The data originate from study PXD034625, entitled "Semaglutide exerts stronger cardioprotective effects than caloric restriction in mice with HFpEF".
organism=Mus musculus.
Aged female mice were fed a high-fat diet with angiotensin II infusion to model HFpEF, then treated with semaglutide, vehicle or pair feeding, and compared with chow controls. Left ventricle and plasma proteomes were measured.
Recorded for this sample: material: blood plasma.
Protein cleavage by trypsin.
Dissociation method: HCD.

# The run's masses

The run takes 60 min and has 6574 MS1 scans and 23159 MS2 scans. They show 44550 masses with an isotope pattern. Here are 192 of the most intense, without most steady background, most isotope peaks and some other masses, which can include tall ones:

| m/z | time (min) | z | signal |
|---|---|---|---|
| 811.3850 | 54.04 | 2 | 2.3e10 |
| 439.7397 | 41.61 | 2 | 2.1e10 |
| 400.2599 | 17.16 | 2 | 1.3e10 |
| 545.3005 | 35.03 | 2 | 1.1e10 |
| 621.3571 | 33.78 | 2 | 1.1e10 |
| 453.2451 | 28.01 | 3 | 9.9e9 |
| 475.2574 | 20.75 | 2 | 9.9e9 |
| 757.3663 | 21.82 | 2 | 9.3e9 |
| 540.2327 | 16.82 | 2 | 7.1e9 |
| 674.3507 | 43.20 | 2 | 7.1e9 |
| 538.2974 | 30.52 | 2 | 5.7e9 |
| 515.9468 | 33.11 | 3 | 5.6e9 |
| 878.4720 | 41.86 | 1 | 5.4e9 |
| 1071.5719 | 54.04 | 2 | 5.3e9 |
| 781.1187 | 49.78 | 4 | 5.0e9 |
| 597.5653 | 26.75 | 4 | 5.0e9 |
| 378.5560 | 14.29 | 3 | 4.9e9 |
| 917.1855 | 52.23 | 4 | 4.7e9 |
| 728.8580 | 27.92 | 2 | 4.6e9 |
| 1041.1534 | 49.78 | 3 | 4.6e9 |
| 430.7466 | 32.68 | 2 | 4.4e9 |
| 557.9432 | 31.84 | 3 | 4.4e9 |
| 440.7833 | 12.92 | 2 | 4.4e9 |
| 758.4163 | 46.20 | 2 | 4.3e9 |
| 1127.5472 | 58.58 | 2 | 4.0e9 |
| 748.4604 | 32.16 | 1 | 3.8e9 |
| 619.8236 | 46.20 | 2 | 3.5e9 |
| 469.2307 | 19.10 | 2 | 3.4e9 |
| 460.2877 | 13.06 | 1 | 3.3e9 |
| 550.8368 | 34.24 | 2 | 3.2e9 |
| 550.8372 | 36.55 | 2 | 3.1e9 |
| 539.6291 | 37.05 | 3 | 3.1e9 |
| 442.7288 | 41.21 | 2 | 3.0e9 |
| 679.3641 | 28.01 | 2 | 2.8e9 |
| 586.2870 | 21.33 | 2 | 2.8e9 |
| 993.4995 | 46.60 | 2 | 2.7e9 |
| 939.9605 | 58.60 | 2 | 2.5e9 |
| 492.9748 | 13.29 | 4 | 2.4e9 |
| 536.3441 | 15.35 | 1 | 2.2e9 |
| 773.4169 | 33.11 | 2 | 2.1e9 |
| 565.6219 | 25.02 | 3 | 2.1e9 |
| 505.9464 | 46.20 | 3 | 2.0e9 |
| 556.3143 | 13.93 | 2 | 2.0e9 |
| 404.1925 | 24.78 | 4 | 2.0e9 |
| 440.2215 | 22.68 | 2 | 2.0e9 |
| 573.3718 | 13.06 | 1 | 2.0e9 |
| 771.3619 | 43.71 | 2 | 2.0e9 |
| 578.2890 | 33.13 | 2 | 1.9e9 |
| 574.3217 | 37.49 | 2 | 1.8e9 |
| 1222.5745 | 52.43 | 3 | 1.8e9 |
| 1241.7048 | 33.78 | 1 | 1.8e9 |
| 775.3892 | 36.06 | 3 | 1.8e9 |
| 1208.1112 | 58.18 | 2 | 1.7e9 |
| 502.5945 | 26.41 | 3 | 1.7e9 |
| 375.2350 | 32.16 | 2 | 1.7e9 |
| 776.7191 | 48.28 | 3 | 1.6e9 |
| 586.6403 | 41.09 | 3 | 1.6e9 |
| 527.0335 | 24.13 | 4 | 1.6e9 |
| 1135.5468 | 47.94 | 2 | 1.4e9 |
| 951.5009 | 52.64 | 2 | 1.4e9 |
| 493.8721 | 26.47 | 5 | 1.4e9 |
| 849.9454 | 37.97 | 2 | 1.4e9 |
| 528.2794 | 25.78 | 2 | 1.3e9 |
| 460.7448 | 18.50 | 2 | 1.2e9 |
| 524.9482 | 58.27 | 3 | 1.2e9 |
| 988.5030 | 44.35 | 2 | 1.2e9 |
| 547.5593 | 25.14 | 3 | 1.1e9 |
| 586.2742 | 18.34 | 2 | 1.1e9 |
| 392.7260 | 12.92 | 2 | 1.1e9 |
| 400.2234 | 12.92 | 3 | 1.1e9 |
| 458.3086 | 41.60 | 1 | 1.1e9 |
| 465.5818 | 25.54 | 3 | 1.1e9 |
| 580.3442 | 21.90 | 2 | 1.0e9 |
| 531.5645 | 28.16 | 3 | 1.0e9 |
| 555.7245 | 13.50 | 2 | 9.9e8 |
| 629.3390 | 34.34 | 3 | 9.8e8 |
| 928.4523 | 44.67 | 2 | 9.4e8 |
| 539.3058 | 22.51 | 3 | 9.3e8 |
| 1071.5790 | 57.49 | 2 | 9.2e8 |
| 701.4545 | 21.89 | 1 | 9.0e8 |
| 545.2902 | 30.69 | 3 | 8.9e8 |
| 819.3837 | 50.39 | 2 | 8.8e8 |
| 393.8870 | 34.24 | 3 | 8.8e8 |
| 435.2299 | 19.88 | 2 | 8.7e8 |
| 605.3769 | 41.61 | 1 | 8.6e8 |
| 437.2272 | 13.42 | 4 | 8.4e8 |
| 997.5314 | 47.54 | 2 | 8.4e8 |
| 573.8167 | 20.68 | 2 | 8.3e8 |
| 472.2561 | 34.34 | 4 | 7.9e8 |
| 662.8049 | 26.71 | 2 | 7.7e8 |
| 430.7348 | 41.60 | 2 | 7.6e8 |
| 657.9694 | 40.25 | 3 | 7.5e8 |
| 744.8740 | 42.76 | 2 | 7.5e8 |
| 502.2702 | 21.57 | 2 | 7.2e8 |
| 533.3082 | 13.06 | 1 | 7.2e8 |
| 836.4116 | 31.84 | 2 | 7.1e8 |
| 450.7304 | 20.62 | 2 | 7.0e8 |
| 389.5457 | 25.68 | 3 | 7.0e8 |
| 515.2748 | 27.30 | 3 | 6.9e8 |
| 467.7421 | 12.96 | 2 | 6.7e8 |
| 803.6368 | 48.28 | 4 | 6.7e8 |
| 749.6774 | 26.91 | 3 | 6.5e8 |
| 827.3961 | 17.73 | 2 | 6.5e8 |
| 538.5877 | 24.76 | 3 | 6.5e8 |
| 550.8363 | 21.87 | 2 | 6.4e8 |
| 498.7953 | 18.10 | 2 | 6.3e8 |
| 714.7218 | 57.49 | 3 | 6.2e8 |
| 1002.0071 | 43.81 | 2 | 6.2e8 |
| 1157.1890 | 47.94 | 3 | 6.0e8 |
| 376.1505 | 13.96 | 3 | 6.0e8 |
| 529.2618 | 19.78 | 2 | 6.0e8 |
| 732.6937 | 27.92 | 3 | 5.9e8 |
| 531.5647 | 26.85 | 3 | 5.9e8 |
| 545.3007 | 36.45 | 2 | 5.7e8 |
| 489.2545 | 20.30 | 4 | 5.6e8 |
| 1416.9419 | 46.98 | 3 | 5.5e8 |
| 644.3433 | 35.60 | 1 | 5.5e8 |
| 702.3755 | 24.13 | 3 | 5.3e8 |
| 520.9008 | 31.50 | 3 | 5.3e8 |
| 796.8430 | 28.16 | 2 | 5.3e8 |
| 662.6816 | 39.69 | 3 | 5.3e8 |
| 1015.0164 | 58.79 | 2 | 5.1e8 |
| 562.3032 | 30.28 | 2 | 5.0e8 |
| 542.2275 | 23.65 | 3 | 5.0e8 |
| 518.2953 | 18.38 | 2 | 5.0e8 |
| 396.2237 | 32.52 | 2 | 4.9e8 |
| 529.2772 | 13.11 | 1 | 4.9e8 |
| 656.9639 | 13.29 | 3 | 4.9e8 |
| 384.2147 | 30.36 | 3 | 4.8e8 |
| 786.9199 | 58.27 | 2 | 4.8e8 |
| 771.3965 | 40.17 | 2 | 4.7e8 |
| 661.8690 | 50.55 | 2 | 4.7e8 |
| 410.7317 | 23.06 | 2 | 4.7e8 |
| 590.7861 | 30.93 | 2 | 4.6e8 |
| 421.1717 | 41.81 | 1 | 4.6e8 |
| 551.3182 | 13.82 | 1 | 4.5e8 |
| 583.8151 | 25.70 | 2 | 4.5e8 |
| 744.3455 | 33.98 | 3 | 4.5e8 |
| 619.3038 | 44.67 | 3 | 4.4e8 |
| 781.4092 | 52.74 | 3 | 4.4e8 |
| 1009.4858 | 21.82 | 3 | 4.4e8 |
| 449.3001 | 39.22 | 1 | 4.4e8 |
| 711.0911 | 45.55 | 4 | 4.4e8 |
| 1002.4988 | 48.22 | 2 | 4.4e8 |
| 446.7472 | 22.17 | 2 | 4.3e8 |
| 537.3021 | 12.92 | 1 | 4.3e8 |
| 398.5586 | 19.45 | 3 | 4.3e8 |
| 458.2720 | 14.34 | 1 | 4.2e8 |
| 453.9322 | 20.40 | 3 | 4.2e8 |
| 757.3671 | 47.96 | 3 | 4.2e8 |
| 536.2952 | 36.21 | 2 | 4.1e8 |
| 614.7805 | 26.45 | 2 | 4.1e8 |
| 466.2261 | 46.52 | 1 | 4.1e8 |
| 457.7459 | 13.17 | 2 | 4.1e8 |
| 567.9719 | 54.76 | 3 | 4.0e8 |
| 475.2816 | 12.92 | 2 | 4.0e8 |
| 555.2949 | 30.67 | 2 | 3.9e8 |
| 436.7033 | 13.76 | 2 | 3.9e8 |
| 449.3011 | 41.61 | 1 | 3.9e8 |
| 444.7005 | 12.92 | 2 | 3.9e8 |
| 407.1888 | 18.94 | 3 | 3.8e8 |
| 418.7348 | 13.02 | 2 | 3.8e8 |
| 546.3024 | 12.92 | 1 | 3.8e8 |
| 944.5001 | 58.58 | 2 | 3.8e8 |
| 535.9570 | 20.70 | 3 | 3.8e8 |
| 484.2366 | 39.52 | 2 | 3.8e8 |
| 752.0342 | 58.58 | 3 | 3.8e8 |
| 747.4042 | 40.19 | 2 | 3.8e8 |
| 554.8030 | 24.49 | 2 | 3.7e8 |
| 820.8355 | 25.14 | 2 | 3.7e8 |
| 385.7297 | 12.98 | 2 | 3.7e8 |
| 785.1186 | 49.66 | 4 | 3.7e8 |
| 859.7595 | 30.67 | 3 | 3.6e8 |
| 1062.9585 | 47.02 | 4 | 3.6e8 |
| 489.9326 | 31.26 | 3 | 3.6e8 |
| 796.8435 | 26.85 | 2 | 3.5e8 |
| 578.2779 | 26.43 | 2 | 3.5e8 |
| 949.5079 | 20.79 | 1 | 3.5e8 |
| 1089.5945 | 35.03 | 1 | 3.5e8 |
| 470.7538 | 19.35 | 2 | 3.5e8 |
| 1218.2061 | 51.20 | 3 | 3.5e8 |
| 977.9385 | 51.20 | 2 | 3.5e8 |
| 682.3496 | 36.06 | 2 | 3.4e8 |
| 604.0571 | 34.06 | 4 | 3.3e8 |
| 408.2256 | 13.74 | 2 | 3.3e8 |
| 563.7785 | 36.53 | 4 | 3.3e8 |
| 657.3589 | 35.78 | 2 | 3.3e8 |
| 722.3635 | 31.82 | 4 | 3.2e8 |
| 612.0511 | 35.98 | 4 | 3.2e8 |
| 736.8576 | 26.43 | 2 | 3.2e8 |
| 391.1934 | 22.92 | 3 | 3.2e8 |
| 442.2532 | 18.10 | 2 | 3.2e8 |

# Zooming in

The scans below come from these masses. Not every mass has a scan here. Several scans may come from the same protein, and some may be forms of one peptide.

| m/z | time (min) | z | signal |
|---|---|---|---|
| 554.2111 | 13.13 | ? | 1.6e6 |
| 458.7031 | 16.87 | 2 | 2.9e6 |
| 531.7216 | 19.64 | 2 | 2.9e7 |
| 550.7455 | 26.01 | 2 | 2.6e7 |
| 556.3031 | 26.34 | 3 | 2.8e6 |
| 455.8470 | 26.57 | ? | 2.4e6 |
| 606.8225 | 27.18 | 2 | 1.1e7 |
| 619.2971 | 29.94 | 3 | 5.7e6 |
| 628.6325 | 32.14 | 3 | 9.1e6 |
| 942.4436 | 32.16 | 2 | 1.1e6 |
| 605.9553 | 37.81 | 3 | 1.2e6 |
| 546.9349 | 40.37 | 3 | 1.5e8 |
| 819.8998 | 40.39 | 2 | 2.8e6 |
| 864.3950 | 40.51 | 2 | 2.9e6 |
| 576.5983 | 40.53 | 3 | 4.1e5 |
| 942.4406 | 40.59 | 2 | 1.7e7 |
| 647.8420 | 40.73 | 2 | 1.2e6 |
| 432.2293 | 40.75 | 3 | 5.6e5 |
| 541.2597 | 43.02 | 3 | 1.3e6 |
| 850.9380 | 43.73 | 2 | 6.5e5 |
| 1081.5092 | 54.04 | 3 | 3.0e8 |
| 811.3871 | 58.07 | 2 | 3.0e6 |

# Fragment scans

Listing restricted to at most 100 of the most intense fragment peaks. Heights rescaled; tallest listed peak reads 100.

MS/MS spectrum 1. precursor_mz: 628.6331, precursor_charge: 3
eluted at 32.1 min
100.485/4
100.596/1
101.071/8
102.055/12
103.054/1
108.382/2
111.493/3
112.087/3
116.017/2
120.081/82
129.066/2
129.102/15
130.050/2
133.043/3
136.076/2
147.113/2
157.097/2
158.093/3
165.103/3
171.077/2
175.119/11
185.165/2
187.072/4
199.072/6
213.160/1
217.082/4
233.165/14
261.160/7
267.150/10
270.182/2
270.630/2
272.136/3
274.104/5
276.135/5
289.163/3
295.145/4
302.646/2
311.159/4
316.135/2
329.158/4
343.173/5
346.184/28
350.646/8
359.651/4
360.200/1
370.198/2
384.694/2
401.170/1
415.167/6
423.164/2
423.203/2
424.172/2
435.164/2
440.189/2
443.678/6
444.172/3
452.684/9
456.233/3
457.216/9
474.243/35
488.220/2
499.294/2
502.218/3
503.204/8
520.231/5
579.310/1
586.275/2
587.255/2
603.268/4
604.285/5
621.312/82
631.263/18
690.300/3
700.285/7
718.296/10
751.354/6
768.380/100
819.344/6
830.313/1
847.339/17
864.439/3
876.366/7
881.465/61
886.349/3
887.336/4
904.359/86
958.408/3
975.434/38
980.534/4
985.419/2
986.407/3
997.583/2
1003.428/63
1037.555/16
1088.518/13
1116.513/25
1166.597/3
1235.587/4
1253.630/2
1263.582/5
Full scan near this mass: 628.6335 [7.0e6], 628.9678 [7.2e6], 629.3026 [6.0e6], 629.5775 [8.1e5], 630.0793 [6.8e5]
Assignments:
m/z 175.119: y1
m/z 289.163: y2
m/z 346.184: y3
m/z 474.243: y4
m/z 621.312: y5
m/z 311.159: y5²⁺
m/z 768.380: y6
m/z 384.694: y6²⁺
m/z 881.465: y7
m/z 980.534: y8
m/z 1037.555: y9
m/z 1166.597: y10
m/z 1253.630: y11
m/z 343.173: b3
m/z 503.204: b4
m/z 631.263: b5
m/z 316.135: b5²⁺
m/z 718.296: b6
m/z 359.651: b6²⁺
m/z 847.339: b7
m/z 424.172: b7²⁺
m/z 904.359: b8
m/z 452.684: b8²⁺
m/z 1003.428: b9
m/z 502.218: b9²⁺
m/z 1116.513: b10
m/z 1263.582: b11
m/z 158.093: y1-NH3
m/z 272.136: y2-NH3
m/z 329.158: y3-NH3
m/z 456.233: y4-H2O
m/z 457.216: y4-NH3
m/z 604.285: y5-NH3
m/z 302.646: y5-NH3²⁺
m/z 751.354: y6-NH3
m/z 864.439: y7-NH3
m/z 700.285: b6-H2O
m/z 350.646: b6-H2O²⁺
m/z 830.313: b7-NH3
m/z 415.167: b7-H2O²⁺
m/z 886.349: b8-H2O
m/z 887.336: b8-NH3
m/z 443.678: b8-H2O²⁺
m/z 444.172: b8-NH3²⁺
m/z 985.419: b9-H2O
m/z 986.407: b9-NH3
m/z 603.268: a5
m/z 690.300: a6
m/z 819.344: a7
m/z 876.366: a8
m/z 975.434: a9
m/z 1088.518: a10
m/z 1235.587: a11
m/z 129.102: GV-CO internal
m/z 157.097: GV internal
m/z 185.165: VL-CO internal
m/z 187.072: GE internal
m/z 199.072: SE-H2O internal
m/z 213.160: VL internal
m/z 217.082: SE internal
m/z 233.165: LF-CO internal
m/z 261.160: LF internal
m/z 267.150: FF-CO internal
m/z 270.182: GVL internal
m/z 274.104: SEG internal
m/z 276.135: FQ internal
m/z 295.145: FF internal
m/z 423.203: FFQ internal
m/z 101.071: immonium Q
m/z 102.055: immonium E
m/z 112.087: immonium R-NH3
m/z 120.081: immonium F
m/z 133.043: immonium C(cam)
Candidates, best first:
#1 RGEC(+57.02)QSEGVLFFQGNR	99%
Source protein: Hemopexin (Hpx, Q91X72)

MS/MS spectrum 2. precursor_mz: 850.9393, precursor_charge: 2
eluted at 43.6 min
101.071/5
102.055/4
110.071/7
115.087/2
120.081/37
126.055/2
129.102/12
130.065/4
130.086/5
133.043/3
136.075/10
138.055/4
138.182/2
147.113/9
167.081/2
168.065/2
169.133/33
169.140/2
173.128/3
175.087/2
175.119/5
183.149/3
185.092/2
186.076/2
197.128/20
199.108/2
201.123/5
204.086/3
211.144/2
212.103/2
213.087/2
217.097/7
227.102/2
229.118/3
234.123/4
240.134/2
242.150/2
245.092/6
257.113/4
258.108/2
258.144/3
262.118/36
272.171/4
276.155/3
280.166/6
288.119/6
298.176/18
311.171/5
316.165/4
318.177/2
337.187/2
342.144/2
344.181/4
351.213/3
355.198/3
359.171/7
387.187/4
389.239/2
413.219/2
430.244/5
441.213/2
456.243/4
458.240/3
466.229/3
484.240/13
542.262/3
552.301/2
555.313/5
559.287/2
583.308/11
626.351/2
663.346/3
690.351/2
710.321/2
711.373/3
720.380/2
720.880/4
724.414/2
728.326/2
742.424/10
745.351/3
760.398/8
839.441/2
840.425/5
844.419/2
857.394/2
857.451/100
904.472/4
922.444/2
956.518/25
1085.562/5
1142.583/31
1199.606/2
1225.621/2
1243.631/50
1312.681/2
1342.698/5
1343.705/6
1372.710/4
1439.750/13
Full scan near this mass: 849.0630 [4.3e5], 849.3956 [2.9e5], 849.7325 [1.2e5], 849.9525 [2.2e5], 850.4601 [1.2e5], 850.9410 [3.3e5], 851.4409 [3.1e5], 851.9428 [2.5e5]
Assignments:
m/z 344.181: y3
m/z 663.346: y5
m/z 760.398: y6
m/z 857.451: y7
m/z 956.518: y8
m/z 1085.562: y9
m/z 1142.583: y10
m/z 1243.631: y11
m/z 1342.698: y12
m/z 1439.750: y13
m/z 720.380: y13²⁺
m/z 262.118: b2
m/z 359.171: b3
m/z 458.240: b4
m/z 559.287: b5
m/z 745.351: b7
m/z 844.419: b8
m/z 229.118: y2-H2O
m/z 839.441: y7-H2O
m/z 840.425: y7-NH3
m/z 1225.621: y11-H2O
m/z 711.373: y13-H2O²⁺
m/z 245.092: b2-NH3
m/z 342.144: b3-NH3
m/z 441.213: b4-NH3
m/z 542.262: b5-NH3
m/z 728.326: b7-NH3
m/z 234.123: a2
m/z 430.244: a4
m/z 169.133: PV-CO internal
m/z 173.128: VT-CO internal
m/z 183.149: PL-CO internal
m/z 197.128: PV internal
m/z 201.123: VT internal
m/z 211.144: PL internal
m/z 212.103: NP internal
m/z 240.134: VTG-H2O internal
m/z 258.144: VTG internal
m/z 280.166: PVT-H2O internal
m/z 288.119: TGE internal
m/z 298.176: PVT internal
m/z 311.171: NPV internal
m/z 351.213: PPR internal
m/z 355.198: PVTG internal
m/z 387.187: VTGE internal
m/z 484.240: PVTGE internal
m/z 583.308: PVTGEV internal
m/z 724.414: PPRYPL internal
m/z 102.055: immonium E
m/z 120.081: immonium F
m/z 136.075: immonium Y
m/z 1343.705: y12 M+1
Candidates, best first:
#1 FNPVTGEVPPRYPLD	99%
Source protein: Hemopexin (Hpx, Q91X72)

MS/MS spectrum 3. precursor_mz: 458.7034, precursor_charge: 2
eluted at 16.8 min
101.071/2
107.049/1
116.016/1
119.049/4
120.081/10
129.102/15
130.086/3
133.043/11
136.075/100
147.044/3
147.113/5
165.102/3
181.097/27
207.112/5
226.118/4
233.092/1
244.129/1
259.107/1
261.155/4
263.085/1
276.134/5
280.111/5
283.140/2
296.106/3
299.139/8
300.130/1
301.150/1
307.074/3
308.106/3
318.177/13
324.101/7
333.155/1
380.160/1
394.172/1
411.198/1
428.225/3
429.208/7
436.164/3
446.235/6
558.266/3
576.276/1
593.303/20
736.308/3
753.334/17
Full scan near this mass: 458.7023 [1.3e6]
Assignments:
m/z 147.113: y1
m/z 261.155: y2
m/z 318.177: y3
m/z 446.235: y4
m/z 593.303: y5
m/z 753.334: y6
m/z 324.101: b2
m/z 129.102: y1-H2O
m/z 130.086: y1-NH3
m/z 244.129: y2-NH3
m/z 301.150: y3-NH3
m/z 428.225: y4-H2O
m/z 429.208: y4-NH3
m/z 576.276: y5-NH3
m/z 736.308: y6-NH3
m/z 296.106: a2
m/z 276.134: FQ internal
m/z 280.111: C(+57.02)F-CO internal
m/z 300.130: QGN internal
m/z 308.106: C(+57.02)F internal
m/z 333.155: FQG internal
m/z 436.164: C(+57.02)FQ internal
m/z 101.071: immonium Q
m/z 120.081: immonium F
m/z 133.043: immonium C(cam)
m/z 136.075: immonium Y
Candidates, best first:
#1 YC(+57.02)FQGNK	99%
Source protein: Hemopexin (Hpx, Q91X72)

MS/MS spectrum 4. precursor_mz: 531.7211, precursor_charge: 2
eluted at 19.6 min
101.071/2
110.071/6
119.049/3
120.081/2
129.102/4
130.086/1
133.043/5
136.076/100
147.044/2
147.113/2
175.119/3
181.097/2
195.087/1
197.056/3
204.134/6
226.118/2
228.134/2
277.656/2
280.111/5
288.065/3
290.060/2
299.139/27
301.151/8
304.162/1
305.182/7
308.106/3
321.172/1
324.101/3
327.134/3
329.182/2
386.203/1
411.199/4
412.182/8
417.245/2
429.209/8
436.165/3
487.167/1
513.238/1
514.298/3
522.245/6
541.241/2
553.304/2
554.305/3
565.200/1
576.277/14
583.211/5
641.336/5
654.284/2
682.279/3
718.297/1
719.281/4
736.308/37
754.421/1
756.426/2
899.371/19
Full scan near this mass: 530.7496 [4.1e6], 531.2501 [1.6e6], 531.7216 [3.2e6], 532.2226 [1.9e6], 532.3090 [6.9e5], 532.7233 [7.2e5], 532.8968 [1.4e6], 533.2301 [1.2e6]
Assignments:
m/z 147.113: y1
m/z 301.151: y3
m/z 429.209: y4
m/z 576.277: y5
m/z 736.308: y6
m/z 899.371: y7
m/z 327.134: b2
m/z 487.167: b3
m/z 129.102: y1-H2O
m/z 130.086: y1-NH3
m/z 226.118: y2-H2O
m/z 411.199: y4-H2O
m/z 412.182: y4-NH3
m/z 719.281: y6-NH3
m/z 299.139: a2
m/z 280.111: C(+57.02)F-CO internal
m/z 308.106: C(+57.02)F internal
m/z 324.101: YC(+57.02) internal
m/z 436.165: C(+57.02)FQ internal
m/z 101.071: immonium Q
m/z 120.081: immonium F
m/z 133.043: immonium C(cam)
m/z 136.076: immonium Y
Candidates, best first:
#1 YYC(+57.02)FQGN(-17.03)K	75%
Source protein: Hemopexin (Hpx, Q91X72), if the peptide is right

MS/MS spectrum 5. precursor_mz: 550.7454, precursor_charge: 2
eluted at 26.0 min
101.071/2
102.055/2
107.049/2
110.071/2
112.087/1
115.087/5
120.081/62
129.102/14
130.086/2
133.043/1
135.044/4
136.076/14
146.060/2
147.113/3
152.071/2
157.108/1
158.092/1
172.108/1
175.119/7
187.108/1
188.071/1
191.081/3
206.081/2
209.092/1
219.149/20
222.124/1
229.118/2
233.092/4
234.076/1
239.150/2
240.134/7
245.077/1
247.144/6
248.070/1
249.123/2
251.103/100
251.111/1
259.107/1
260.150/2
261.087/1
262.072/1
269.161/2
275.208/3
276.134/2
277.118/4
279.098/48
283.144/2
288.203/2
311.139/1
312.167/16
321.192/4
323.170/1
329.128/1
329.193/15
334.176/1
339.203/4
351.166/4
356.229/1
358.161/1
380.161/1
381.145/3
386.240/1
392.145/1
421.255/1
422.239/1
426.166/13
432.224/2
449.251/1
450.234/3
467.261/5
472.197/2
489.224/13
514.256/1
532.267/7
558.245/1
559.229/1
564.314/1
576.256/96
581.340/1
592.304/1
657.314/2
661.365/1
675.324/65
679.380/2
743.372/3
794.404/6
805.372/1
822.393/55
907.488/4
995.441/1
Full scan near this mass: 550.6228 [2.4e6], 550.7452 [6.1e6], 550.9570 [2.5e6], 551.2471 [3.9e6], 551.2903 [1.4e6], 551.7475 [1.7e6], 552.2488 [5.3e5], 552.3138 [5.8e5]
Assignments:
m/z 175.119: y1
m/z 329.193: y3
m/z 489.224: y4
m/z 576.256: y5
m/z 675.324: y6
m/z 822.393: y7
m/z 279.098: b2
m/z 426.166: b3
m/z 157.108: y1-H2O
m/z 158.092: y1-NH3
m/z 312.167: y3-NH3
m/z 472.197: y4-NH3
m/z 558.245: y5-H2O
m/z 559.229: y5-NH3
m/z 657.314: y6-H2O
m/z 805.372: y7-NH3
m/z 261.087: b2-H2O
m/z 251.103: a2
m/z 187.108: VS internal
m/z 219.149: FV-CO internal
m/z 247.144: FV internal
m/z 248.070: SC(+57.02) internal
m/z 283.144: YF-CO internal
m/z 311.139: YF internal
m/z 334.176: FVS internal
m/z 112.087: immonium R-NH3
m/z 120.081: immonium F
m/z 133.043: immonium C(cam)
m/z 136.076: immonium Y
Candidates, best first:
#1 DYFVSC(+57.02)PGR	99%
Source protein: Hemopexin (Hpx, Q91X72)

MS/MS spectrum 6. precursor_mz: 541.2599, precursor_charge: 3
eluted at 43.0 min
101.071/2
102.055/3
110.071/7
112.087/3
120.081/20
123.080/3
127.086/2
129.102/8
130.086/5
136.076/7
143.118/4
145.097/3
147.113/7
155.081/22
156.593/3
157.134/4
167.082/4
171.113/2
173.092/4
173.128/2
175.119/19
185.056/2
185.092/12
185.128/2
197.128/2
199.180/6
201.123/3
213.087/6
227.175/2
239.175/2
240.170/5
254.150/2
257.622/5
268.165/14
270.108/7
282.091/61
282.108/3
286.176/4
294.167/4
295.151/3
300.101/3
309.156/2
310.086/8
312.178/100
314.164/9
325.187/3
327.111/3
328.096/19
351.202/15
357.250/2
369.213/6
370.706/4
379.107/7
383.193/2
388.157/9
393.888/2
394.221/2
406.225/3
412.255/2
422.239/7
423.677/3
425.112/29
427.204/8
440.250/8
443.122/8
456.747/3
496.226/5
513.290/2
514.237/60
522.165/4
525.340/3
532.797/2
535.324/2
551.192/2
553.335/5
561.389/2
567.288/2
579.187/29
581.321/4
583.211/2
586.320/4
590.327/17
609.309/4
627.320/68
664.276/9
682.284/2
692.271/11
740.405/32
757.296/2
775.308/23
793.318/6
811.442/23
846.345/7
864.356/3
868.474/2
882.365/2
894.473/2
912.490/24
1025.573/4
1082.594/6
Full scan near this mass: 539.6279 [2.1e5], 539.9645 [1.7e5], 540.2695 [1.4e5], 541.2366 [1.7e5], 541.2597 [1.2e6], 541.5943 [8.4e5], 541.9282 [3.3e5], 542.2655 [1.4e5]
Assignments:
m/z 175.119: y1
m/z 312.178: y2
m/z 156.593: y2²⁺
m/z 427.204: y3
m/z 514.237: y4
m/z 257.622: y4²⁺
m/z 627.320: y5
m/z 314.164: y5²⁺
m/z 740.405: y6
m/z 370.706: y6²⁺
m/z 811.442: y7
m/z 406.225: y7²⁺
m/z 912.490: y8
m/z 456.747: y8²⁺
m/z 1025.573: y9
m/z 513.290: y9²⁺
m/z 1082.594: y10
m/z 590.327: y11²⁺
m/z 328.096: b3
m/z 443.122: b4
m/z 882.365: b9
m/z 294.167: y2-H2O
m/z 295.151: y2-NH3
m/z 496.226: y4-H2O
m/z 609.309: y5-H2O
m/z 894.473: y8-H2O
m/z 532.797: y10-H2O²⁺
m/z 581.321: y11-H2O²⁺
m/z 310.086: b3-H2O
m/z 425.112: b4-H2O
m/z 522.165: b5-H2O
m/z 579.187: b6-H2O
m/z 692.271: b7-H2O
m/z 793.318: b8-H2O
m/z 864.356: b9-H2O
m/z 300.101: a3
m/z 127.086: PG-CO internal
m/z 143.118: GL-CO internal
m/z 145.097: TA-CO internal
m/z 155.081: PG internal
m/z 157.134: AL-CO internal
m/z 167.082: SP-H2O internal
m/z 171.113: GL internal
m/z 173.092: TA internal
m/z 173.128: LS-CO internal
m/z 185.092: SP internal
m/z 185.128: AL internal
m/z 199.180: LL-CO internal
m/z 201.123: LS internal
m/z 213.087: PD internal
m/z 227.175: LL internal
m/z 268.165: PGL internal
m/z 270.108: DPG internal
m/z 286.176: LTA internal
m/z 369.213: PGLT internal
m/z 383.193: DPGL internal
m/z 440.250: PGLTA internal
m/z 553.335: PGLTAL internal
m/z 110.071: immonium H
m/z 112.087: immonium R-NH3
Candidates, best first:
#1 C(+39.99)SPDPGLTALLSDHR	70%
Source protein: Hemopexin (Hpx, Q91X72), if the peptide is right

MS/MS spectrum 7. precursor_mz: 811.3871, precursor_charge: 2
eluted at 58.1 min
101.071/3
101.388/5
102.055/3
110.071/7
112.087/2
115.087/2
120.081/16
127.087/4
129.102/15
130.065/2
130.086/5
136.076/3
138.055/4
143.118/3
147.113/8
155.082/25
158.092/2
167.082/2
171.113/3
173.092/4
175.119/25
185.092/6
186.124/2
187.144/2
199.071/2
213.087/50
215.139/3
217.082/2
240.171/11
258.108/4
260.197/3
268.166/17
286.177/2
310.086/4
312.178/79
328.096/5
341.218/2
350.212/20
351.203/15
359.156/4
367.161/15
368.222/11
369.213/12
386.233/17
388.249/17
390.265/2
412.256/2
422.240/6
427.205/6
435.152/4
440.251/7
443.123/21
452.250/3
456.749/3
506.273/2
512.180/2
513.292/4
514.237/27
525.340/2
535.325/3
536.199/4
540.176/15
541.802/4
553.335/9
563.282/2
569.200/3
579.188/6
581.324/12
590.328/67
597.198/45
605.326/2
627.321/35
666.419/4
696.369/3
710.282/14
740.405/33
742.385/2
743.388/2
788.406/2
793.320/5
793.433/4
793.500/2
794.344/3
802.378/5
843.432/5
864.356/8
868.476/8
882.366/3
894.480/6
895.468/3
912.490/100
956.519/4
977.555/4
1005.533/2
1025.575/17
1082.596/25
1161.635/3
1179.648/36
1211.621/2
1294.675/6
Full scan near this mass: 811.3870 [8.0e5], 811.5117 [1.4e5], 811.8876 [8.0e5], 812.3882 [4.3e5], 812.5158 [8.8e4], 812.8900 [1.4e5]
Assignments:
m/z 175.119: y1
m/z 312.178: y2
m/z 427.205: y3
m/z 514.237: y4
m/z 627.321: y5
m/z 740.405: y6
m/z 912.490: y8
m/z 456.749: y8²⁺
m/z 1025.575: y9
m/z 513.292: y9²⁺
m/z 1082.596: y10
m/z 541.802: y10²⁺
m/z 1179.648: y11
m/z 590.328: y11²⁺
m/z 1294.675: y12
m/z 696.369: y13²⁺
m/z 328.096: b3
m/z 443.123: b4
m/z 540.176: b5
m/z 597.198: b6
m/z 710.282: b7
m/z 882.366: b9
m/z 158.092: y1-NH3
m/z 793.433: y7-H2O
m/z 894.480: y8-H2O
m/z 895.468: y8-NH3
m/z 1161.635: y11-H2O
m/z 581.324: y11-H2O²⁺
m/z 310.086: b3-H2O
m/z 579.188: b6-H2O
m/z 793.320: b8-H2O
m/z 864.356: b9-H2O
m/z 512.180: a5
m/z 569.200: a6
m/z 802.378: precursor-H2O²⁺
m/z 127.087: PG-CO internal
m/z 143.118: GL-CO internal
m/z 155.082: PG internal
m/z 167.082: SP-H2O internal
m/z 171.113: GL internal
m/z 173.092: TA internal
m/z 185.092: SP internal
m/z 187.144: LT-CO internal
m/z 213.087: PD internal
m/z 215.139: LT internal
m/z 268.166: PGL internal
m/z 286.177: LTA internal
m/z 367.161: PDPG internal
m/z 369.213: PGLT internal
m/z 440.251: PGLTA internal
m/z 553.335: PGLTAL internal
m/z 110.071: immonium H
m/z 112.087: immonium R-NH3
Candidates, best first:
#1 C(+39.99)SPDPGLTALLSDHR	75%
Source protein: Hemopexin (Hpx, Q91X72), if the peptide is right

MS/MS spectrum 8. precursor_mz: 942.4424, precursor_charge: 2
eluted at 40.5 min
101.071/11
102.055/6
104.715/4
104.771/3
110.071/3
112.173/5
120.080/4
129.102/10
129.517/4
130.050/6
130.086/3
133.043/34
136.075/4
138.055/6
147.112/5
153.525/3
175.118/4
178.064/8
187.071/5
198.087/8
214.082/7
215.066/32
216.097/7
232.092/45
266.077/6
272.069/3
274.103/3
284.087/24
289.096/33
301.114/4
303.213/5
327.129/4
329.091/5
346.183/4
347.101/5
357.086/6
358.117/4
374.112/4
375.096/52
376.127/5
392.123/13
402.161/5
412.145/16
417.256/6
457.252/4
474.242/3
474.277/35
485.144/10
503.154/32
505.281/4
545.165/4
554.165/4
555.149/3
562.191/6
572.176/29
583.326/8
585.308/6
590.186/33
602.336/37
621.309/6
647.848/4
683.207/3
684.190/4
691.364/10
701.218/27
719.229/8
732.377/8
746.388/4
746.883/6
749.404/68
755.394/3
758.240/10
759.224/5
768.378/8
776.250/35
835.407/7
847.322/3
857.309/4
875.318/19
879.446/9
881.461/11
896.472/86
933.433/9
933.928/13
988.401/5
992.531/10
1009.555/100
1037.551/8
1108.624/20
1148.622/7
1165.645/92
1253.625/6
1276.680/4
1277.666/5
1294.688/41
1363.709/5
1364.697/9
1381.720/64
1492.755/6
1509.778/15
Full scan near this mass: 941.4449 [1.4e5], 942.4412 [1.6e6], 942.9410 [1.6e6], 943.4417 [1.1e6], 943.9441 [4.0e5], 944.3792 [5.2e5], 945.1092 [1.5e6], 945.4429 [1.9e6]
Assignments:
m/z 147.112: y1
m/z 303.213: y2
m/z 417.256: y3
m/z 474.277: y4
m/z 602.336: y5
m/z 749.404: y6
m/z 896.472: y7
m/z 1009.555: y8
m/z 505.281: y8²⁺
m/z 1108.624: y9
m/z 1165.645: y10
m/z 583.326: y10²⁺
m/z 1294.688: y11
m/z 647.848: y11²⁺
m/z 1381.720: y12
m/z 691.364: y12²⁺
m/z 1509.778: y13
m/z 755.394: y13²⁺
m/z 835.407: y14²⁺
m/z 215.066: b2
m/z 375.096: b3
m/z 503.154: b4
m/z 590.186: b5
m/z 719.229: b6
m/z 776.250: b7
m/z 875.318: b8
m/z 988.401: b9
m/z 129.102: y1-H2O
m/z 130.086: y1-NH3
m/z 457.252: y4-NH3
m/z 585.308: y5-NH3
m/z 732.377: y6-NH3
m/z 879.446: y7-NH3
m/z 992.531: y8-NH3
m/z 1148.622: y10-NH3
m/z 1276.680: y11-H2O
m/z 1277.666: y11-NH3
m/z 1363.709: y12-H2O
m/z 1364.697: y12-NH3
m/z 1492.755: y13-NH3
m/z 746.388: y13-H2O²⁺
m/z 746.883: y13-NH3²⁺
m/z 357.086: b3-H2O
m/z 485.144: b4-H2O
m/z 572.176: b5-H2O
m/z 701.218: b6-H2O
m/z 758.240: b7-H2O
m/z 759.224: b7-NH3
m/z 857.309: b8-H2O
m/z 187.071: a2
m/z 347.101: a3
m/z 562.191: a5
m/z 847.322: a8
m/z 933.433: precursor-H2O²⁺
m/z 933.928: precursor-NH3²⁺
m/z 198.087: QS-H2O internal
m/z 216.097: QS internal
m/z 274.103: SEG internal
m/z 289.096: C(+57.02)Q internal
m/z 358.117: C(+57.02)QS-H2O internal
m/z 376.127: C(+57.02)QS internal
m/z 402.161: QSEG internal
m/z 101.071: immonium Q
m/z 102.055: immonium E
m/z 120.080: immonium F
m/z 133.043: immonium C(cam)
Candidates, best first:
#1 (+27.99)-GEC(+57.02)QSEGVLFFQGNRK	85%
Source protein: Hemopexin (Hpx, Q91X72)

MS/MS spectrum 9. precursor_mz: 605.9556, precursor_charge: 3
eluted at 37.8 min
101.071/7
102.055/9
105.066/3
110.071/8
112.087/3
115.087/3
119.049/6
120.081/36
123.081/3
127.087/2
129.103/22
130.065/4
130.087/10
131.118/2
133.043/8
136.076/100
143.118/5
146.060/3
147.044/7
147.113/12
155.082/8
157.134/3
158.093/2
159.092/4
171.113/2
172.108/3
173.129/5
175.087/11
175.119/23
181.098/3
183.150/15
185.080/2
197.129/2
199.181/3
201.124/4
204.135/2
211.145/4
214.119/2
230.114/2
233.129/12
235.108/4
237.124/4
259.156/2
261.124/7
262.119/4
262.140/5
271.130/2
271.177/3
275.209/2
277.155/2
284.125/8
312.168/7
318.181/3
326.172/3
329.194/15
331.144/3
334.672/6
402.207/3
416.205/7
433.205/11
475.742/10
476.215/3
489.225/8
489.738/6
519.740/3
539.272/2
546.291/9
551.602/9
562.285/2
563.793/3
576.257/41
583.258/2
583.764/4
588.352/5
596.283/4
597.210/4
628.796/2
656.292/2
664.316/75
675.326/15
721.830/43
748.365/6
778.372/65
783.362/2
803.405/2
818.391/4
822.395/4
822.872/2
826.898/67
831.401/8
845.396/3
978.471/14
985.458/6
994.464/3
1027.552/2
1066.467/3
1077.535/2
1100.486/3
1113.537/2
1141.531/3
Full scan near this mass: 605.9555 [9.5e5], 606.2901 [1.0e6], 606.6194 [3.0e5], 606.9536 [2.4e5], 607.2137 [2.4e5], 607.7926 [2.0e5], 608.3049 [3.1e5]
Relative to scan 5, this peptide measures about 715.37 Da heavier. Shared peaks include that scan's y1, y3, y5, y6 and y7. Shifted by that mass: scan 5's b2 to 994.464 (b8 here), b3 to 1141.531 (b9 here).
Assignments:
m/z 175.119: y1
m/z 329.194: y3
m/z 576.257: y5
m/z 675.326: y6
m/z 822.395: y7
m/z 985.458: y8
m/z 1100.486: y9
m/z 628.796: y10²⁺
m/z 721.830: y12²⁺
m/z 778.372: y13²⁺
m/z 826.898: y14²⁺
m/z 551.602: y14³⁺
m/z 261.124: b2
m/z 831.401: b7
m/z 416.205: b7²⁺
m/z 994.464: b8
m/z 1141.531: b9
m/z 664.316: b11²⁺
m/z 158.093: y1-NH3
m/z 312.168: y3-NH3
m/z 818.391: y14-NH3²⁺
m/z 233.129: a2
m/z 803.405: a7
m/z 1113.537: a9
m/z 127.087: PG-CO internal
m/z 155.082: PG internal
m/z 183.150: PL-CO internal
m/z 211.145: PL internal
m/z 326.172: PLD internal
m/z 112.087: immonium R-NH3
m/z 120.081: immonium F
m/z 133.043: immonium C(cam)
m/z 136.076: immonium Y
Candidates, best first:
#1 YPLDARDYFVSC(+57.02)PGR	99%
Source protein: Hemopexin (Hpx, Q91X72)

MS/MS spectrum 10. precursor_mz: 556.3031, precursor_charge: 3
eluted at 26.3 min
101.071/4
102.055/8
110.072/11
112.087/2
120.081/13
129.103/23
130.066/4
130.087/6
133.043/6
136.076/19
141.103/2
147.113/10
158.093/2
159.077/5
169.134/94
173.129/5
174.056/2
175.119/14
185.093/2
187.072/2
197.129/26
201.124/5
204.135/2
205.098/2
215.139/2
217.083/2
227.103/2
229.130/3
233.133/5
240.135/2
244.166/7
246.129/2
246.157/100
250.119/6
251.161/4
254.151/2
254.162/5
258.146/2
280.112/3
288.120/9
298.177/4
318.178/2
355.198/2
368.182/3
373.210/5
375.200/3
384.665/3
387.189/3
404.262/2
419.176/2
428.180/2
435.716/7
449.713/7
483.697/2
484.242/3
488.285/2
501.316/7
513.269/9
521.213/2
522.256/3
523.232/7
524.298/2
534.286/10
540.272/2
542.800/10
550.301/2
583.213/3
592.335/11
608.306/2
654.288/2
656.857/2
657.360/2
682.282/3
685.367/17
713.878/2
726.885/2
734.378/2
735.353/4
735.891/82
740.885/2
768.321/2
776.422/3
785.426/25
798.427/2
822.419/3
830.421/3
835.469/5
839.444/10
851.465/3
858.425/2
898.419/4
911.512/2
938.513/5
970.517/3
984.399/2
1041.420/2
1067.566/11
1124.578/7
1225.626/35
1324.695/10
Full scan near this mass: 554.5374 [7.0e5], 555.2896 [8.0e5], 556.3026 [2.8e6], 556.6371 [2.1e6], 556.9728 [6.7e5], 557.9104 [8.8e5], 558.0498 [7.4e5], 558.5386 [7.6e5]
Assignments:
m/z 175.119: y1
m/z 246.157: y2
m/z 542.800: y9²⁺
m/z 592.335: y10²⁺
m/z 656.857: y11²⁺
m/z 685.367: y12²⁺
m/z 735.891: y13²⁺
m/z 785.426: y14²⁺
m/z 197.129: b2
m/z 298.177: b3
m/z 355.198: b4
m/z 484.242: b5
m/z 158.093: y1-NH3
m/z 229.130: y2-NH3
m/z 970.517: y8-NH3
m/z 1067.566: y9-NH3
m/z 534.286: y9-NH3²⁺
m/z 726.885: y13-H2O²⁺
m/z 776.422: y14-H2O²⁺
m/z 169.134: a2
m/z 550.301: precursor-H2O³⁺
m/z 159.077: TG internal
m/z 173.129: VT-CO internal
m/z 187.072: GE internal
m/z 201.124: VT internal
m/z 240.135: VTG-H2O internal
m/z 254.162: PR internal
m/z 258.146: VTG internal
m/z 288.120: TGE internal
m/z 387.189: VTGE internal
m/z 102.055: immonium E
m/z 112.087: immonium R-NH3
m/z 136.076: immonium Y
m/z 657.360: y11²⁺ M+1
Candidates, best first:
#1 PVTGEVPPRYPLDAR	99%
Source protein: Hemopexin (Hpx, Q91X72)

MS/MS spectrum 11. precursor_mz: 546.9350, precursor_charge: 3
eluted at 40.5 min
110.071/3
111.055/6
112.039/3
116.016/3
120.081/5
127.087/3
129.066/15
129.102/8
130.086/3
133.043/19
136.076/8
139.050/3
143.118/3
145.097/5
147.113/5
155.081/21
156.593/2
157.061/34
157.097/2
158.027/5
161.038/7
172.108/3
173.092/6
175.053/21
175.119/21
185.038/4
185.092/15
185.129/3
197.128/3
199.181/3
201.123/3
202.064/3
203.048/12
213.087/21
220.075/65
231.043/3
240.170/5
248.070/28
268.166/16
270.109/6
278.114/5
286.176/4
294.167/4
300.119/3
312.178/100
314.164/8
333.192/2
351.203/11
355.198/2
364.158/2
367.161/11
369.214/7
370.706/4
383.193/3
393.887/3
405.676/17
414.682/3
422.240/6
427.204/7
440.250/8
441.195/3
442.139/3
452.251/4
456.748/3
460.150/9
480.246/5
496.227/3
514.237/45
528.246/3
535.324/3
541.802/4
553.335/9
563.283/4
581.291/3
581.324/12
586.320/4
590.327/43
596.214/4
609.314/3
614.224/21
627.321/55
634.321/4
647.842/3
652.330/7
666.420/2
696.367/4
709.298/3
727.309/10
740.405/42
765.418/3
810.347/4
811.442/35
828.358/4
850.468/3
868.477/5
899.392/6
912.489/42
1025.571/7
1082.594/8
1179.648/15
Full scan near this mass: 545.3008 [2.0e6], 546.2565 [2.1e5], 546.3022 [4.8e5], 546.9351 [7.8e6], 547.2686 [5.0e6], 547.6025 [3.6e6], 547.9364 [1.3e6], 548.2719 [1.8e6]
Assignments:
m/z 175.119: y1
m/z 312.178: y2
m/z 156.593: y2²⁺
m/z 427.204: y3
m/z 514.237: y4
m/z 627.321: y5
m/z 314.164: y5²⁺
m/z 740.405: y6
m/z 370.706: y6²⁺
m/z 811.442: y7
m/z 912.489: y8
m/z 456.748: y8²⁺
m/z 1025.571: y9
m/z 1082.594: y10
m/z 541.802: y10²⁺
m/z 1179.648: y11
m/z 590.327: y11²⁺
m/z 647.842: y12²⁺
m/z 696.367: y13²⁺
m/z 248.070: b2
m/z 460.150: b4
m/z 614.224: b6
m/z 727.309: b7
m/z 828.358: b8
m/z 899.392: b9
m/z 294.167: y2-H2O
m/z 496.227: y4-H2O
m/z 609.314: y5-H2O
m/z 581.324: y11-H2O²⁺
m/z 442.139: b4-H2O
m/z 596.214: b6-H2O
m/z 709.298: b7-H2O
m/z 810.347: b8-H2O
m/z 133.043: a1
m/z 220.075: a2
m/z 127.087: PG-CO internal
m/z 145.097: TA-CO internal
m/z 155.081: PG internal
m/z 157.097: SP-CO internal
m/z 173.092: TA internal
m/z 185.092: SP internal
m/z 185.129: AL internal
m/z 201.123: LS internal
m/z 213.087: PD internal
m/z 268.166: PGL internal
m/z 270.109: DPG internal
m/z 286.176: LTA internal
m/z 300.119: SPD internal
m/z 367.161: PDPG internal
m/z 369.214: PGLT internal
m/z 383.193: DPGL internal
m/z 440.250: PGLTA internal
m/z 480.246: PDPGL internal
m/z 553.335: PGLTAL internal
m/z 581.291: PDPGLT internal
m/z 110.071: immonium H
Candidates, best first:
#1 C(+57.02)SPDPGLTALLSDHR	99%
Source protein: Hemopexin (Hpx, Q91X72)

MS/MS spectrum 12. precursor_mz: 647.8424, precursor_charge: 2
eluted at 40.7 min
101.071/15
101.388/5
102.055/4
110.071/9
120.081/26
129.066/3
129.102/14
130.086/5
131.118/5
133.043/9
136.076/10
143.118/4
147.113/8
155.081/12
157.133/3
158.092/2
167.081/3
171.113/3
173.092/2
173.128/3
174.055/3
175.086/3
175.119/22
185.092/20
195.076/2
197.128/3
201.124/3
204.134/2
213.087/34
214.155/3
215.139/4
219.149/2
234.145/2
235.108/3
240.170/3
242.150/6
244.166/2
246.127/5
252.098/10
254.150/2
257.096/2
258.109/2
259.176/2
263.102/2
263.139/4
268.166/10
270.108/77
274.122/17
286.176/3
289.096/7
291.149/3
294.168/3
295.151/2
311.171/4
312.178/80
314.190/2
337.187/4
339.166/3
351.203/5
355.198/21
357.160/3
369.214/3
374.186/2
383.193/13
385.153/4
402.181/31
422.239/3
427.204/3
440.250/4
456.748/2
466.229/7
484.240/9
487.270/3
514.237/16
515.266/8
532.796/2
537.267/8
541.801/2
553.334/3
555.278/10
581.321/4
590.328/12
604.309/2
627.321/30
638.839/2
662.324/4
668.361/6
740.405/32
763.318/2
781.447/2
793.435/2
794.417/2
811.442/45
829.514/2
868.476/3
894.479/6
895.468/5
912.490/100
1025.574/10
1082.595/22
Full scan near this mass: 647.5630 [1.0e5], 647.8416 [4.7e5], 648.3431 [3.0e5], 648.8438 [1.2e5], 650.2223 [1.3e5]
Compared with scan 11, this peptide measures about 344.11 Da lighter. The peaks in common include that scan's y6, y7, y8, y8²⁺, y9, y10, y10²⁺ and y11²⁺. Moved by the same mass: scan 11's b6 to 270.108 (b3 here), b7 to 383.193 (b4 here), b8 to 484.240 (b5 here), b9 to 555.278 (b6 here).
Assignments:
m/z 175.119: y1
m/z 312.178: y2
m/z 427.204: y3
m/z 514.237: y4
m/z 627.321: y5
m/z 740.405: y6
m/z 811.442: y7
m/z 912.490: y8
m/z 456.748: y8²⁺
m/z 1025.574: y9
m/z 1082.595: y10
m/z 541.801: y10²⁺
m/z 590.328: y11²⁺
m/z 213.087: b2
m/z 270.108: b3
m/z 383.193: b4
m/z 484.240: b5
m/z 555.278: b6
m/z 668.361: b7
m/z 781.447: b8
m/z 868.476: b9
m/z 158.092: y1-NH3
m/z 294.168: y2-H2O
m/z 295.151: y2-NH3
m/z 793.435: y7-H2O
m/z 794.417: y7-NH3
m/z 894.479: y8-H2O
m/z 895.468: y8-NH3
m/z 532.796: y10-H2O²⁺
m/z 581.321: y11-H2O²⁺
m/z 195.076: b2-H2O
m/z 252.098: b3-H2O
m/z 466.229: b5-H2O
m/z 537.267: b6-H2O
m/z 185.092: a2
m/z 355.198: a4
m/z 638.839: precursor-H2O²⁺
m/z 143.118: GL-CO internal
m/z 155.081: PG internal
m/z 171.113: GL internal
m/z 173.092: TA internal
m/z 173.128: LS-CO internal
m/z 197.128: LT-H2O internal
m/z 201.124: LS internal
m/z 215.139: LT internal
m/z 268.166: PGL internal
m/z 286.176: LTA internal
m/z 369.214: PGLT internal
m/z 440.250: PGLTA internal
m/z 553.334: PGLTAL internal
m/z 110.071: immonium H
Candidates, best first:
#1 DPGLTALLSDHR	99%
Source protein: Hemopexin (Hpx, Q91X72)

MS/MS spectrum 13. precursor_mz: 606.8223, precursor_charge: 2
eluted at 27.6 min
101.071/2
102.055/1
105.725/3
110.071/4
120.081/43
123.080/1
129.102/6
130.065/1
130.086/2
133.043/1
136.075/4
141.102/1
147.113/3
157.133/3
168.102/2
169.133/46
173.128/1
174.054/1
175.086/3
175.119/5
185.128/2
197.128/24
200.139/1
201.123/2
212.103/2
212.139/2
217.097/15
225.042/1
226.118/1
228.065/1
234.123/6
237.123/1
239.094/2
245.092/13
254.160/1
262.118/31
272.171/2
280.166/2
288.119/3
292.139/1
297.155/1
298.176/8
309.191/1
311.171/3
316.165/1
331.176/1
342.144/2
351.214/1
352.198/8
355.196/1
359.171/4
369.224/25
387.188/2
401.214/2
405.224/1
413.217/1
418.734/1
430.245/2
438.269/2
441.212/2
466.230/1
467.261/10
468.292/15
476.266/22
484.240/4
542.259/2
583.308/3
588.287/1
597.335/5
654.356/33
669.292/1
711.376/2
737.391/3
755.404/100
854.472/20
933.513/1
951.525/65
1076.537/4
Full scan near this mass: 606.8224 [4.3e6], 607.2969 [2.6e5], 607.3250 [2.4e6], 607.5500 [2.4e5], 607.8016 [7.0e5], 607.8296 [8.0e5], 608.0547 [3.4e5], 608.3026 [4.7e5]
Relative to scan 2, this peptide measures about 488.23 Da lighter. Recurring here: that scan's b2 and b3. Shifted by that mass: that scan's y6 to 272.171 (y2 here), y7 to 369.224 (y3 here), y8 to 468.292 (y4 here), y9 to 597.335 (y5 here), y10 to 654.356 (y6 here).
Assignments:
m/z 175.119: y1
m/z 272.171: y2
m/z 369.224: y3
m/z 468.292: y4
m/z 597.335: y5
m/z 654.356: y6
m/z 755.404: y7
m/z 854.472: y8
m/z 951.525: y9
m/z 476.266: y9²⁺
m/z 262.118: b2
m/z 359.171: b3
m/z 254.160: y2-H2O
m/z 351.214: y3-H2O
m/z 352.198: y3-NH3
m/z 737.391: y7-H2O
m/z 418.734: y8-H2O²⁺
m/z 933.513: y9-H2O
m/z 467.261: y9-H2O²⁺
m/z 245.092: b2-NH3
m/z 342.144: b3-NH3
m/z 441.212: b4-NH3
m/z 542.259: b5-NH3
m/z 234.123: a2
m/z 331.176: a3
m/z 169.133: PV-CO internal
m/z 173.128: VT-CO internal
m/z 197.128: PV internal
m/z 201.123: VT internal
m/z 212.103: NP internal
m/z 280.166: PVT-H2O internal
m/z 288.119: TGE internal
m/z 298.176: PVT internal
m/z 311.171: NPV internal
m/z 355.196: PVTG internal
m/z 387.188: VTGE internal
m/z 484.240: PVTGE internal
m/z 583.308: PVTGEV internal
m/z 102.055: immonium E
m/z 120.081: immonium F
Candidates, best first:
#1 FNPVTGEVPPR	99%
Source protein: Hemopexin (Hpx, Q91X72)

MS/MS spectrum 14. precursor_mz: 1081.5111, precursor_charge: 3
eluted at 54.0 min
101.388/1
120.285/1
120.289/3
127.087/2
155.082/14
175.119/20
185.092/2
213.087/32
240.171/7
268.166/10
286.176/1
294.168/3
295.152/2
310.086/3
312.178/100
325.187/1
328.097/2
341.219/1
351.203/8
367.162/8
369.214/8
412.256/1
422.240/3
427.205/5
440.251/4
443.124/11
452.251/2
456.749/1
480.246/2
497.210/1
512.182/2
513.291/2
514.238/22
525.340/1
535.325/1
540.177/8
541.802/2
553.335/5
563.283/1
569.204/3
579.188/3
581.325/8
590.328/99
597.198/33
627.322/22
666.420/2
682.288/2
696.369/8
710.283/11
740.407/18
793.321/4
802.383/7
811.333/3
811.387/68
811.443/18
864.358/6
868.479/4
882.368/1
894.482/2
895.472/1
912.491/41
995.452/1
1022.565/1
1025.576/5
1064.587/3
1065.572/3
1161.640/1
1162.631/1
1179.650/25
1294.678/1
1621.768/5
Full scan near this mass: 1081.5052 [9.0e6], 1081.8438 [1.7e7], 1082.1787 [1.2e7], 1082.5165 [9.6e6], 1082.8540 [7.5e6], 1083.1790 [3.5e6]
Assignments:
m/z 175.119: y1
m/z 312.178: y2
m/z 427.205: y3
m/z 514.238: y4
m/z 627.322: y5
m/z 740.407: y6
m/z 811.443: y7
m/z 912.491: y8
m/z 456.749: y8²⁺
m/z 1025.576: y9
m/z 513.291: y9²⁺
m/z 541.802: y10²⁺
m/z 1179.650: y11
m/z 590.328: y11²⁺
m/z 1294.678: y12
m/z 696.369: y13²⁺
m/z 294.168: y2-H2O
m/z 295.152: y2-NH3
m/z 497.210: y4-NH3
m/z 894.482: y8-H2O
m/z 895.472: y8-NH3
m/z 1064.587: y10-H2O
m/z 1065.572: y10-NH3
m/z 1161.640: y11-H2O
m/z 1162.631: y11-NH3
m/z 581.325: y11-H2O²⁺
m/z 1621.768: y15-NH3
m/z 811.387: y15-NH3²⁺
m/z 127.087: PG-CO internal
m/z 155.082: PG internal
m/z 185.092: SP internal
m/z 213.087: PD internal
m/z 268.166: PGL internal
m/z 286.176: LTA internal
m/z 367.162: PDPG internal
m/z 369.214: PGLT internal
m/z 440.251: PGLTA internal
m/z 480.246: PDPGL internal
m/z 553.335: PGLTAL internal
Candidates, best first:
#1 NGTAHGNSTHPM(+15.99)HSRC(+57.02)SPDPGLTALLSDHR with an M+3 precursor	40%
#2 N(+0.98)GTAHGNSTHPM(+15.99)HSRC(+57.02)SPDPGLTALLSDHR with an M+2 precursor	25%
#3 NGTAH(+15.99)GNSTHPMHSRC(+57.02)SPDPGLTALLSDHR with an M+3 precursor	10%
Source protein: Hemopexin (Hpx, Q91X72), if the peptide is right

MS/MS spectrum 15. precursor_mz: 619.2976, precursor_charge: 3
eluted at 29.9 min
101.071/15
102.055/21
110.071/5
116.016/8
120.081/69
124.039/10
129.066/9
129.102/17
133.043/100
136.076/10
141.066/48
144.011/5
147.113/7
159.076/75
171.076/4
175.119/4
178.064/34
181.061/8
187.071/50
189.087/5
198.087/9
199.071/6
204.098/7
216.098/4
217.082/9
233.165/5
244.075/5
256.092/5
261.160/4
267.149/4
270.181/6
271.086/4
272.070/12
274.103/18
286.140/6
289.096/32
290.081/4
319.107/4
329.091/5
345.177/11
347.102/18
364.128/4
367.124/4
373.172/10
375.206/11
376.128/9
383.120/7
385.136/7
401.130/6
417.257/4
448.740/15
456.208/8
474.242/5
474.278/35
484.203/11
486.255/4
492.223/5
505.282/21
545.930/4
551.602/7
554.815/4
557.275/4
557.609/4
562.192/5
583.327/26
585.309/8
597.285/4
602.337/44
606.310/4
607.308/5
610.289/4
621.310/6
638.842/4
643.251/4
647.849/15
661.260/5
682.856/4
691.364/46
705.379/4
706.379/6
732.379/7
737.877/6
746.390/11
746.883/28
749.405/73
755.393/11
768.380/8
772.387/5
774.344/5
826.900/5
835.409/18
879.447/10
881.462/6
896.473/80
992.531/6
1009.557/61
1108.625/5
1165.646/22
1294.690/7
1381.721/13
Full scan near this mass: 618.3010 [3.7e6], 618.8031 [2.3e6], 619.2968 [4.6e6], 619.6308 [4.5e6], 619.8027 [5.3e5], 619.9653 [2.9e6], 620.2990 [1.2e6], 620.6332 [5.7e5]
Relative to scan 8, this peptide measures about 28.00 Da lighter. Shared peaks include scan 8's y10, y10²⁺, y11, y11²⁺, y12, y12²⁺, y13²⁺ and y14²⁺. Shifted by that mass: that scan's b2 to 187.071, b3 to 347.102, b5 to 562.192.
Assignments:
m/z 147.113: y1
m/z 417.257: y3
m/z 474.278: y4
m/z 602.337: y5
m/z 749.405: y6
m/z 375.206: y6²⁺
m/z 896.473: y7
m/z 448.740: y7²⁺
m/z 1009.557: y8
m/z 505.282: y8²⁺
m/z 1108.625: y9
m/z 554.815: y9²⁺
m/z 1165.646: y10
m/z 583.327: y10²⁺
m/z 1294.690: y11
m/z 647.849: y11²⁺
m/z 1381.721: y12
m/z 691.364: y12²⁺
m/z 755.393: y13²⁺
m/z 835.409: y14²⁺
m/z 557.275: y14³⁺
m/z 187.071: b2
m/z 347.102: b3
m/z 562.192: b5
m/z 129.102: y1-H2O
m/z 585.309: y5-NH3
m/z 732.379: y6-NH3
m/z 879.447: y7-NH3
m/z 992.531: y8-NH3
m/z 638.842: y11-H2O²⁺
m/z 682.856: y12-NH3²⁺
m/z 746.390: y13-H2O²⁺
m/z 746.883: y13-NH3²⁺
m/z 826.900: y14-NH3²⁺
m/z 329.091: b3-H2O
m/z 159.076: a2
m/z 319.107: a3
m/z 189.087: SE-CO internal
m/z 198.087: QS-H2O internal
m/z 199.071: SE-H2O internal
m/z 216.098: QS internal
m/z 217.082: SE internal
m/z 233.165: LF-CO internal
m/z 256.092: SEG-H2O internal
m/z 261.160: LF internal
m/z 270.181: GVL internal
m/z 272.070: EC(+57.02)-H2O internal
m/z 274.103: SEG internal
m/z 286.140: EGV internal
m/z 289.096: C(+57.02)Q internal
m/z 290.081: EC(+57.02) internal
m/z 373.172: SEGV internal
m/z 376.128: C(+57.02)QS internal
m/z 101.071: immonium Q
m/z 102.055: immonium E
m/z 120.081: immonium F
m/z 133.043: immonium C(cam)
m/z 557.609: y14³⁺ M+1
Candidates, best first:
#1 GEC(+57.02)QSEGVLFFQGNRK	99%
Source protein: Hemopexin (Hpx, Q91X72)

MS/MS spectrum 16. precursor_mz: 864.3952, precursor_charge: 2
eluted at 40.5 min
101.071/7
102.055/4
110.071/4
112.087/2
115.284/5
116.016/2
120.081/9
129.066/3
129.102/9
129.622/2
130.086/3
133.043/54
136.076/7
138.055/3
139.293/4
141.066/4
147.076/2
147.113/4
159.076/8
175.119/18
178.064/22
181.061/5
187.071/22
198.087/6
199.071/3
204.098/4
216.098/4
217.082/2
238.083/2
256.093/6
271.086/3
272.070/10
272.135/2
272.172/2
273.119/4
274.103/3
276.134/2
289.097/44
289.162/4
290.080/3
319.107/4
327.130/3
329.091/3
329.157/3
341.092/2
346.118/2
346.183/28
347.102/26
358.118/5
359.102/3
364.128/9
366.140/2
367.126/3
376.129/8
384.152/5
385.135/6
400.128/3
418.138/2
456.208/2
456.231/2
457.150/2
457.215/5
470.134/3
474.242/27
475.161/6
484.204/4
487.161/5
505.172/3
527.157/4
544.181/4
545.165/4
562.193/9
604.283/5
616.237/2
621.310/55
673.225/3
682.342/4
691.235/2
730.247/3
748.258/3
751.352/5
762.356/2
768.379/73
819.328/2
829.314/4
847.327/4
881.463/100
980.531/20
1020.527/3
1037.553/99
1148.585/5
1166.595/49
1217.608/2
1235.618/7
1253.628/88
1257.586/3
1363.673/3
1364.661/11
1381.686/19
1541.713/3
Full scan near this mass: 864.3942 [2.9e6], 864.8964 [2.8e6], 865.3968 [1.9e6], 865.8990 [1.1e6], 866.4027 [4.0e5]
Against scan 15, this peptide measures about 128.10 Da lighter. Shared peaks include scan 15's b2, b3 and b5. Shifted by that mass: scan 15's y3 to 289.162 (y2 here), y4 to 346.183 (y3 here), y5 to 474.242 (y4 here), y6 to 621.310 (y5 here), y7 to 768.379 (y6 here).
Assignments:
m/z 175.119: y1
m/z 289.162: y2
m/z 346.183: y3
m/z 474.242: y4
m/z 621.310: y5
m/z 768.379: y6
m/z 881.463: y7
m/z 980.531: y8
m/z 1037.553: y9
m/z 1166.595: y10
m/z 1253.628: y11
m/z 1381.686: y12
m/z 1541.713: y13
m/z 187.071: b2
m/z 347.102: b3
m/z 475.161: b4
m/z 562.193: b5
m/z 691.235: b6
m/z 748.258: b7
m/z 847.327: b8
m/z 272.135: y2-NH3
m/z 329.157: y3-NH3
m/z 456.231: y4-H2O
m/z 457.215: y4-NH3
m/z 604.283: y5-NH3
m/z 751.352: y6-NH3
m/z 1020.527: y9-NH3
m/z 1148.585: y10-H2O
m/z 1235.618: y11-H2O
m/z 1363.673: y12-H2O
m/z 1364.661: y12-NH3
m/z 682.342: y12-H2O²⁺
m/z 762.356: y13-H2O²⁺
m/z 329.091: b3-H2O
m/z 457.150: b4-H2O
m/z 544.181: b5-H2O
m/z 545.165: b5-NH3
m/z 673.225: b6-H2O
m/z 730.247: b7-H2O
m/z 829.314: b8-H2O
m/z 159.076: a2
m/z 319.107: a3
m/z 819.328: a8
m/z 198.087: QS-H2O internal
m/z 199.071: SE-H2O internal
m/z 216.098: QS internal
m/z 217.082: SE internal
m/z 256.093: SEG-H2O internal
m/z 272.070: EC(+57.02)-H2O internal
m/z 274.103: SEG internal
m/z 276.134: FQ internal
m/z 289.097: C(+57.02)Q internal
m/z 290.080: EC(+57.02) internal
m/z 358.118: C(+57.02)QS-H2O internal
m/z 376.129: C(+57.02)QS internal
m/z 400.128: EC(+57.02)Q-H2O internal
m/z 418.138: EC(+57.02)Q internal
m/z 505.172: EC(+57.02)QS internal
m/z 101.071: immonium Q
m/z 102.055: immonium E
m/z 112.087: immonium R-NH3
m/z 120.081: immonium F
m/z 133.043: immonium C(cam)
Candidates, best first:
#1 GEC(+57.02)QSEGVLFFQGNR	99%
Source protein: Hemopexin (Hpx, Q91X72)

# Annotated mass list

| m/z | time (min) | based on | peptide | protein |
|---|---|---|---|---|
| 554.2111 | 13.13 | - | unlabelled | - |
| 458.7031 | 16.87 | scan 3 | YC(+57.02)FQGNK | Hpx |
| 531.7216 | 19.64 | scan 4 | YYC(+57.02)FQGN(-17.03)K (uncertain) | Hpx, if the peptide is right |
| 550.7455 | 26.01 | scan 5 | DYFVSC(+57.02)PGR | Hpx |
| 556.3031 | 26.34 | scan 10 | PVTGEVPPRYPLDAR | Hpx |
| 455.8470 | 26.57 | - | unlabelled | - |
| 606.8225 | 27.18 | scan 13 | FNPVTGEVPPR | Hpx |
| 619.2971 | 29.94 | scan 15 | GEC(+57.02)QSEGVLFFQGNRK | Hpx |
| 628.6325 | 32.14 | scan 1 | RGEC(+57.02)QSEGVLFFQGNR | Hpx |
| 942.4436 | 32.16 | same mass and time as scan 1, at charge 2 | RGEC(+57.02)QSEGVLFFQGNR | Hpx |
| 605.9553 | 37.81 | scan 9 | YPLDARDYFVSC(+57.02)PGR | Hpx |
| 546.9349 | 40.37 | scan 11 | C(+57.02)SPDPGLTALLSDHR | Hpx |
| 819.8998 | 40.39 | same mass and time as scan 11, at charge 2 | C(+57.02)SPDPGLTALLSDHR | Hpx |
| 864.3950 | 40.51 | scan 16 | GEC(+57.02)QSEGVLFFQGNR | Hpx |
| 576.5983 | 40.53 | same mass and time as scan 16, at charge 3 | GEC(+57.02)QSEGVLFFQGNR | Hpx |
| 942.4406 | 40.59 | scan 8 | (+27.99)-GEC(+57.02)QSEGVLFFQGNRK | Hpx |
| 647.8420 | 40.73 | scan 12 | DPGLTALLSDHR | Hpx |
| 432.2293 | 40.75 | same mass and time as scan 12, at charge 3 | DPGLTALLSDHR | Hpx |
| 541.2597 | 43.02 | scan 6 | C(+39.99)SPDPGLTALLSDHR (uncertain) | Hpx, if the peptide is right |
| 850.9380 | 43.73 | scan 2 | FNPVTGEVPPRYPLD | Hpx |
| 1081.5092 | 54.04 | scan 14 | NGTAHGNSTHPM(+15.99)HSRC(+57.02)SPDPGLTALLSDHR with an M+3 precursor (only a guess) | Hpx, if the peptide is right |
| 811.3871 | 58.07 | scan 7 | C(+39.99)SPDPGLTALLSDHR (uncertain) | Hpx, if the peptide is right |

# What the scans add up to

- Scans 1, 2, 3, 5, 8, 9, 10, 11, 12, 13, 15 and 16: 11 peptides of Hemopexin (Hpx, Q91X72). These scans cover residues 150-166, 198-204, 208-233 and 255-269 of its 460 residues. Scans 4, 6, 7 and 14 may belong here too.